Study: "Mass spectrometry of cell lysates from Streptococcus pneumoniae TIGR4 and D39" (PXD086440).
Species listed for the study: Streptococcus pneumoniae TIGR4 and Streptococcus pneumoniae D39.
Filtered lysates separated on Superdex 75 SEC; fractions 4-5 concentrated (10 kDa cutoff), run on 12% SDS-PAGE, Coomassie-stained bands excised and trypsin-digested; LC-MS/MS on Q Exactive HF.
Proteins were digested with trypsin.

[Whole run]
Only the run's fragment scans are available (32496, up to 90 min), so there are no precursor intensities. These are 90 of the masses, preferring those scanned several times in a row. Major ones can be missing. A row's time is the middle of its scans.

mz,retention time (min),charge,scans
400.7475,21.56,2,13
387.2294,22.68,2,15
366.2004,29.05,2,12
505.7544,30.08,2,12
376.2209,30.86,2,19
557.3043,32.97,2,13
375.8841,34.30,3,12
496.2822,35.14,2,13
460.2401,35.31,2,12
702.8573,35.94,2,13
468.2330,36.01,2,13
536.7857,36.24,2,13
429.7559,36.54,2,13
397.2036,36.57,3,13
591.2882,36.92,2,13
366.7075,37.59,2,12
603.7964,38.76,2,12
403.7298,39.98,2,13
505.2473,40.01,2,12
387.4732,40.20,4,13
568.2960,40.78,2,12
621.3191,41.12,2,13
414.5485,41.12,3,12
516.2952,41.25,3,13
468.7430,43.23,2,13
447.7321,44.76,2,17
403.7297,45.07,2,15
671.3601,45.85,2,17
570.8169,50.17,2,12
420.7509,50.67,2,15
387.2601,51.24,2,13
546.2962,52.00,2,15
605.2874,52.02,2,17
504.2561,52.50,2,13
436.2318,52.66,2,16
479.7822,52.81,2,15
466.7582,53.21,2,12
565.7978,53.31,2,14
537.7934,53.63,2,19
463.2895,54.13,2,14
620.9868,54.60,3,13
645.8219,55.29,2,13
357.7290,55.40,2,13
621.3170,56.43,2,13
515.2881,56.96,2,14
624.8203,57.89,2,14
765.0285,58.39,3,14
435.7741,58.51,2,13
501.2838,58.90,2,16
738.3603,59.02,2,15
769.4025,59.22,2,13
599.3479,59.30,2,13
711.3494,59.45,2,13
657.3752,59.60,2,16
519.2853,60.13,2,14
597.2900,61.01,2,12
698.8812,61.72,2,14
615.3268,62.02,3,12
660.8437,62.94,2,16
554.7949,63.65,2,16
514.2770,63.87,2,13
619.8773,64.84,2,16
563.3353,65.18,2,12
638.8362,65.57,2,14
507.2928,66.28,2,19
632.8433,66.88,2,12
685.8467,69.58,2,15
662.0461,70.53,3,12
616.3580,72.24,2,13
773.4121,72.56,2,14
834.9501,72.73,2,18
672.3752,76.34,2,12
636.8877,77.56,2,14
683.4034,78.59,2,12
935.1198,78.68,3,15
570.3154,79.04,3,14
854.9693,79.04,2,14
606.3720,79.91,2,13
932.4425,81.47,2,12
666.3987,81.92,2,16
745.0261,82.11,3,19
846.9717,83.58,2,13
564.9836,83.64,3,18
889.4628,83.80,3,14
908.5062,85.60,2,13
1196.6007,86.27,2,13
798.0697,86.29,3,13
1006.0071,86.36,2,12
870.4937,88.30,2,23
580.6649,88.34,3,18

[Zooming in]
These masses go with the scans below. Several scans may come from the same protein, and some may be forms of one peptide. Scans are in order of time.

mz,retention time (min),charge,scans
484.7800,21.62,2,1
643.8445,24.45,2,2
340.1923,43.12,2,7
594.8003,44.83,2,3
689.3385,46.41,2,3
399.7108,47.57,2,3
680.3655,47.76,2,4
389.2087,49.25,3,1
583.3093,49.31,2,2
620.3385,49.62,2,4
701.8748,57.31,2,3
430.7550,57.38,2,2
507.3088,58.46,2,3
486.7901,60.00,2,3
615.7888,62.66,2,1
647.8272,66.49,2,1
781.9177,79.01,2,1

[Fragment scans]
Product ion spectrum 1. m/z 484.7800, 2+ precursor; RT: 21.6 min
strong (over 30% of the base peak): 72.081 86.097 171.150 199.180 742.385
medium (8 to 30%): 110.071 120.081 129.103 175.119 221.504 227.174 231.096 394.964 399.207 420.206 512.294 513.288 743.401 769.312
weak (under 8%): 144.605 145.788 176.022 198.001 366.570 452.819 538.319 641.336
Putative IDs:
1. IITEIHSR: 0.99
Source protein: Anaerobic ribonucleoside-triphosphate reductase (nrdD, A0A0H2ZR20)
Annotated peaks:
ion	m/z
y1	175.119
y3	399.207
y4	512.294
y5	641.336
y6	742.385
b2	227.174
a2	199.180
internal-TE	231.096
immonium L/I	86.097
immonium H	110.071

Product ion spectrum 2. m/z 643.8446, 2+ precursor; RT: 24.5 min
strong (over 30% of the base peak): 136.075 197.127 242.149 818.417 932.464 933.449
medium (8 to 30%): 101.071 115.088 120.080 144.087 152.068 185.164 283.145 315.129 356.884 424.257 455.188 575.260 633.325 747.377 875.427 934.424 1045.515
Putative IDs:
1. AAVIGGANGTSNVR: 0.90
Source protein: Nicotinate phosphoribosyltransferase (pncB, A0A0H2ZM51)
Annotated peaks:
ion	m/z
y6	633.325
y7	747.377
y8	818.417
y9	875.427
y10	932.464
b3	242.149
a2	115.088

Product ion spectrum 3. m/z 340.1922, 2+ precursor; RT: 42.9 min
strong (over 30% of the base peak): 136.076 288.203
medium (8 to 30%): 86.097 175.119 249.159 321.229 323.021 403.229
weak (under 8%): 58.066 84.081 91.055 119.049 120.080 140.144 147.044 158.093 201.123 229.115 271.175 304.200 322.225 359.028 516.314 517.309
Putative IDs:
1. TVGFGAK: 0.60
Source protein: ATP-dependent Clp protease, ATP-binding subunit (SP_2194, A0A0H2USJ7), if the peptide is right
Annotated peaks:
ion	m/z
b2	201.123
immonium K-NH3	84.081
immonium F	120.080

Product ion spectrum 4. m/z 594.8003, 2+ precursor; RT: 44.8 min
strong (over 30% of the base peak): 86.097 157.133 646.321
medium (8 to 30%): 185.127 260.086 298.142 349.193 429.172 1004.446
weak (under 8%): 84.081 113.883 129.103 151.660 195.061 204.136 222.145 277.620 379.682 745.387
Putative IDs:
1. IASGDVPAEMAK: 0.90
Source protein: ATP-dependent Clp protease, ATP-binding subunit (SP_2194, A0A0H2USJ7)
Annotated peaks:
ion	m/z
y3	349.193
y6	646.321
y7	745.387
b2	185.127
y1-H2O	129.103
a2	157.133
internal-SGD	260.086
internal-PAE	298.142
immonium K-NH3	84.081
immonium L/I	86.097

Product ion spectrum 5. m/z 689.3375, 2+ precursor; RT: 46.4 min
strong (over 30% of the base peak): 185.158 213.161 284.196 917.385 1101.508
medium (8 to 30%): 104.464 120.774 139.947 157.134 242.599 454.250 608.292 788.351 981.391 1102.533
Putative IDs:
1. IVAIEDETGQM[+15.9949]R: 0.90
Source protein: Nicotinate phosphoribosyltransferase (pncB, A0A0H2ZM51)
Annotated peaks:
ion	m/z
y5	608.292
y8	981.391
b2	213.161
b3	284.196
y7-CH4SO	788.351

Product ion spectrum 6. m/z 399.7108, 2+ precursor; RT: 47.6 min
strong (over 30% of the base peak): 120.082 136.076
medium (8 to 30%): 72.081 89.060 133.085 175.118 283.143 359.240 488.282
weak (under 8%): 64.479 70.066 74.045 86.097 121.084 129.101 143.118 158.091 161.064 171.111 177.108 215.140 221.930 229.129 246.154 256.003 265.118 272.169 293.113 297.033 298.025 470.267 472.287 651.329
Putative IDs: no reliable match

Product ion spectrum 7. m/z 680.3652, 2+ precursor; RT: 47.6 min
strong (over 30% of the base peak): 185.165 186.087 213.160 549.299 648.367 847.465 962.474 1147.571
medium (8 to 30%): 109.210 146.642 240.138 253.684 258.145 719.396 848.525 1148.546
Putative IDs:
1. VIGQDQAVSSISR: 0.99
Source protein: ATP-dependent Clp protease, ATP-binding subunit (SP_2194, A0A0H2USJ7)
Annotated peaks:
ion	m/z
y5	549.299
y6	648.367
y7	719.396
y8	847.465
y11	1147.571
b2	213.160
a2	185.165
internal-GQ	186.087
internal-AVS	258.145

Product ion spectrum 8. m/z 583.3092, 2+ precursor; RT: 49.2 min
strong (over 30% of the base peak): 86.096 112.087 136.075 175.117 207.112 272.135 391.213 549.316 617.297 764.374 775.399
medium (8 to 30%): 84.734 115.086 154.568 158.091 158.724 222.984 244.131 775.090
Putative IDs:
1. AYRPEFINR: 0.99
Source protein: ATP-dependent Clp protease, ATP-binding subunit (SP_2194, A0A0H2USJ7)
Annotated peaks:
ion	m/z
y1	175.117
y4	549.316
y6	775.399
b3	391.213
b5	617.297
b6	764.374
y1-NH3	158.091
y2-NH3	272.135
a2	207.112
immonium L/I	86.096
immonium R-NH3	112.087
immonium Y	136.075

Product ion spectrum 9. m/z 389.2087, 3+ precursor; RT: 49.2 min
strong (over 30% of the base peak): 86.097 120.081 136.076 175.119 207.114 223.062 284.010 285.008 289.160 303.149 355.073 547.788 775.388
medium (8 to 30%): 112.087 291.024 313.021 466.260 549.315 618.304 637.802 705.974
Putative IDs:
1. AYRPEFINR: 0.99
Source protein: ATP-dependent Clp protease, ATP-binding subunit (SP_2194, A0A0H2USJ7)
Annotated peaks:
ion	m/z
y1	175.119
y2	289.160
y4	549.315
y7++	466.260
y8++	547.788
a2	207.114
immonium L/I	86.097
immonium R-NH3	112.087
immonium F	120.081
immonium Y	136.076

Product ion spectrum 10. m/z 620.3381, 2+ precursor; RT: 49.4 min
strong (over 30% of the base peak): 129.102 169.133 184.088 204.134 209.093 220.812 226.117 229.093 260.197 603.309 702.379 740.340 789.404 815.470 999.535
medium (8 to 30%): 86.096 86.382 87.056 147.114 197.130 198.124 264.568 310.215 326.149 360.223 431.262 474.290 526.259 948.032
Putative IDs:
1. NNPVLVGDAGVGK: 0.99
Source protein: ATP-dependent Clp protease, ATP-binding subunit (SP_2194, A0A0H2USJ7)
Annotated peaks:
ion	m/z
y1	147.114
y2	204.134
y4	360.223
y5	431.262
y7	603.309
y8	702.379
y9	815.470
b2	229.093
b3	326.149
y1-H2O	129.102
a1	87.056
internal-PVL	310.215
immonium L/I	86.096

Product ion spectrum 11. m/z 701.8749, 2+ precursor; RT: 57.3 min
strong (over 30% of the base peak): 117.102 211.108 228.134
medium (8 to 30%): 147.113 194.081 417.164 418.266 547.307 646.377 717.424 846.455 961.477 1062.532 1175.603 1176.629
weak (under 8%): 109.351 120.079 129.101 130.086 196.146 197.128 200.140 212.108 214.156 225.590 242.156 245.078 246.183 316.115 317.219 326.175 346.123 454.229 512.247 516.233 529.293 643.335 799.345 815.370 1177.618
Putative IDs:
1. VQITDEAVETAVK: 0.99
Source protein: ATP-dependent Clp protease, ATP-binding subunit (SP_2194, A0A0H2USJ7)
Annotated peaks:
ion	m/z
y1	147.113
y2	246.183
y3	317.219
y4	418.266
y5	547.307
y6	646.377
y8	846.455
y9	961.477
y10	1062.532
y11	1175.603
b2	228.134
y1-H2O	129.101
y1-NH3	130.086
y5-H2O	529.293
y12-H2O++	643.335
b2-NH3	211.108
a2	200.140
internal-DE	245.078
internal-DEA	316.115
internal-TDE	346.123
internal-TDEA	417.164

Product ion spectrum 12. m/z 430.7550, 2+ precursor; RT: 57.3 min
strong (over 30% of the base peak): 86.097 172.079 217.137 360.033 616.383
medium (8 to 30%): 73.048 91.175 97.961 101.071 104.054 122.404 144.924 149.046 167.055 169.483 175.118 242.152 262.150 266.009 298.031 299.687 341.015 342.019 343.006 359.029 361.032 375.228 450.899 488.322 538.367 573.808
Putative IDs:
1. MIQILSR: 0.99
Source protein: ATP-dependent Clp protease, ATP-binding subunit (SP_2194, A0A0H2USJ7)
Annotated peaks:
ion	m/z
y1	175.118
y2	262.150
y3	375.228
y4	488.322
y5	616.383
y5-H2O++	299.687
a2	217.137
immonium L/I	86.097
immonium Q	101.071
immonium M	104.054

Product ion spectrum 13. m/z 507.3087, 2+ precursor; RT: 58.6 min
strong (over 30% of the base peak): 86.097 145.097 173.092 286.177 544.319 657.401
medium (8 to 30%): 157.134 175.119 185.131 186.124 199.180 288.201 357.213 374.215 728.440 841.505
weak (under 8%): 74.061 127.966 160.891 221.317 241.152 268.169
Putative IDs:
1. TALALGLAQR: 0.99
Source protein: ATP-dependent Clp protease, ATP-binding subunit (SP_2194, A0A0H2USJ7)
Annotated peaks:
ion	m/z
y1	175.119
y3	374.215
y5	544.319
y6	657.401
y7	728.440
b2	173.092
b3	286.177
b4	357.213
b3-H2O	268.169
a1	74.061
a2	145.097
immonium L/I	86.097

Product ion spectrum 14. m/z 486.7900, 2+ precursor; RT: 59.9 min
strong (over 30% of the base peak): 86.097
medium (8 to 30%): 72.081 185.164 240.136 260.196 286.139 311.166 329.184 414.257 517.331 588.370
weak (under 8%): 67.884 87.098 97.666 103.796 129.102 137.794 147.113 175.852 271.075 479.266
Putative IDs:
1. GDLVAGSILK: 0.99
Source protein: a variant or close relative of ATP-dependent Clp protease, ATP-binding subunit (SP_2194, A0A0H2USJ7)
Annotated peaks:
ion	m/z
y1	147.113
y2	260.196
y5	517.331
y6	588.370
b3	286.139
y1-H2O	129.102
internal-AGSI	329.184
immonium V	72.081
immonium L/I	86.097

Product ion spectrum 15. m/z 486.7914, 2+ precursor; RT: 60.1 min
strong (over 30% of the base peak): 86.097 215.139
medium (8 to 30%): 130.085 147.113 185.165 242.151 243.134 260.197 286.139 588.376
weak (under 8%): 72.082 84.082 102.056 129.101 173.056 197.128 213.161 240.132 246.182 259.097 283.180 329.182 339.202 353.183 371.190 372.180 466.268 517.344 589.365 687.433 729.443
Same precursor as scan 14 and at about the same time. Recurring here: scan 14's b3, y1, y2, y5 and y6.
Putative IDs:
1. GDLVAGSILK: 0.99
Source protein: a variant or close relative of ATP-dependent Clp protease, ATP-binding subunit (SP_2194, A0A0H2USJ7)
Annotated peaks:
ion	m/z
y1	147.113
y2	260.197
y5	517.344
y6	588.376
y7	687.433
b2	173.056
b3	286.139
y1-H2O	129.101
y1-NH3	130.085
internal-LV-CO	185.165
internal-LV	213.161
internal-AGSI	329.182
immonium V	72.082
immonium K-NH3	84.082
immonium L/I	86.097

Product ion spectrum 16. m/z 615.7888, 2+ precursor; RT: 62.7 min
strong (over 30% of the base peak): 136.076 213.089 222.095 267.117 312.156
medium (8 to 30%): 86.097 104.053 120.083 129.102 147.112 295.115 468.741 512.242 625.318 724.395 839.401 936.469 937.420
Putative IDs:
1. MYPDVLSYDK: 0.99
Source protein: Anaerobic ribonucleoside-triphosphate reductase (nrdD, A0A0H2ZR20)
Annotated peaks:
ion	m/z
y1	147.112
y4	512.242
y5	625.318
y6	724.395
y7	839.401
y8	936.469
y8++	468.741
b2	295.115
y1-H2O	129.102
a2	267.117
internal-PD	213.089
internal-PDV	312.156
immonium L/I	86.097
immonium M	104.053
immonium Y	136.076

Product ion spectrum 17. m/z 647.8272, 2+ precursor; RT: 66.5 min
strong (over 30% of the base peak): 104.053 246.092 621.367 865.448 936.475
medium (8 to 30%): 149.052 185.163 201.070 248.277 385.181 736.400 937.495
Putative IDs:
1. MNIAEDALVYR: 0.99
Source protein: Anaerobic ribonucleoside-triphosphate reductase (nrdD, A0A0H2ZR20)
Annotated peaks:
ion	m/z
y5	621.367
y6	736.400
y7	865.448
y8	936.475
b2	246.092
immonium M	104.053

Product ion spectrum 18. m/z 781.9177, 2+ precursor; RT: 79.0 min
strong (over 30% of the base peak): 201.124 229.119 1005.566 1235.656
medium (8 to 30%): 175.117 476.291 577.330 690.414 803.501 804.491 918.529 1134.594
Putative IDs:
1. DLVTESDILTTLSR: 0.99
Source protein: ATP-dependent Clp protease, ATP-binding subunit (SP_2194, A0A0H2USJ7)
Annotated peaks:
ion	m/z
y1	175.117
y4	476.291
y5	577.330
y6	690.414
y7	803.501
y8	918.529
y9	1005.566
y10	1134.594
y11	1235.656
b2	229.119
a2	201.124

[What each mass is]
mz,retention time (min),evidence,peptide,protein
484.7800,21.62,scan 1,IITEIHSR,nrdD
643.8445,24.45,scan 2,AAVIGGANGTSNVR,pncB
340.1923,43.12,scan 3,TVGFGAK (uncertain),"ATP-dependent Clp protease, ATP-binding subunit (A0A0H2USJ7), if the peptide is right"
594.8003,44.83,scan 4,IASGDVPAEMAK,"ATP-dependent Clp protease, ATP-binding subunit (A0A0H2USJ7)"
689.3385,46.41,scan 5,IVAIEDETGQM[+15.9949]R,pncB
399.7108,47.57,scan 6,unknown,-
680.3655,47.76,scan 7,VIGQDQAVSSISR,"ATP-dependent Clp protease, ATP-binding subunit (A0A0H2USJ7)"
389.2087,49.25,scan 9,AYRPEFINR,"ATP-dependent Clp protease, ATP-binding subunit (A0A0H2USJ7)"
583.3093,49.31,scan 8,AYRPEFINR,"ATP-dependent Clp protease, ATP-binding subunit (A0A0H2USJ7)"
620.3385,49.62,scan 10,NNPVLVGDAGVGK,"ATP-dependent Clp protease, ATP-binding subunit (A0A0H2USJ7)"
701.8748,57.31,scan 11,VQITDEAVETAVK,"ATP-dependent Clp protease, ATP-binding subunit (A0A0H2USJ7)"
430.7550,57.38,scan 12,MIQILSR,"ATP-dependent Clp protease, ATP-binding subunit (A0A0H2USJ7)"
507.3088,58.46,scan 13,TALALGLAQR,"ATP-dependent Clp protease, ATP-binding subunit (A0A0H2USJ7)"
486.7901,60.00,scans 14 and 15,GDLVAGSILK,"a variant or close relative of ATP-dependent Clp protease, ATP-binding subunit (A0A0H2USJ7)"
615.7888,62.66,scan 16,MYPDVLSYDK,nrdD
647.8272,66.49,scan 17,MNIAEDALVYR,nrdD
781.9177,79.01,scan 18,DLVTESDILTTLSR,"ATP-dependent Clp protease, ATP-binding subunit (A0A0H2USJ7)"

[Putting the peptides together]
- Scans 1, 16 and 17: 3 peptides of Anaerobic ribonucleoside-triphosphate reductase (nrdD, A0A0H2ZR20). These scans cover residues 60-67, 376-385 and 450-460 of its 735 residues.
- Scans 2 and 5: 2 peptides of Nicotinate phosphoribosyltransferase (pncB, A0A0H2ZM51). These scans cover residues 173-186 and 330-341 of its 486 residues.
- Scans 4, 7, 8, 9, 10, 11, 12, 13, 14, 15 and 18: 9 peptides of ATP-dependent Clp protease, ATP-binding subunit (SP_2194, A0A0H2USJ7) or of its close relatives. Scan 3 may belong here too.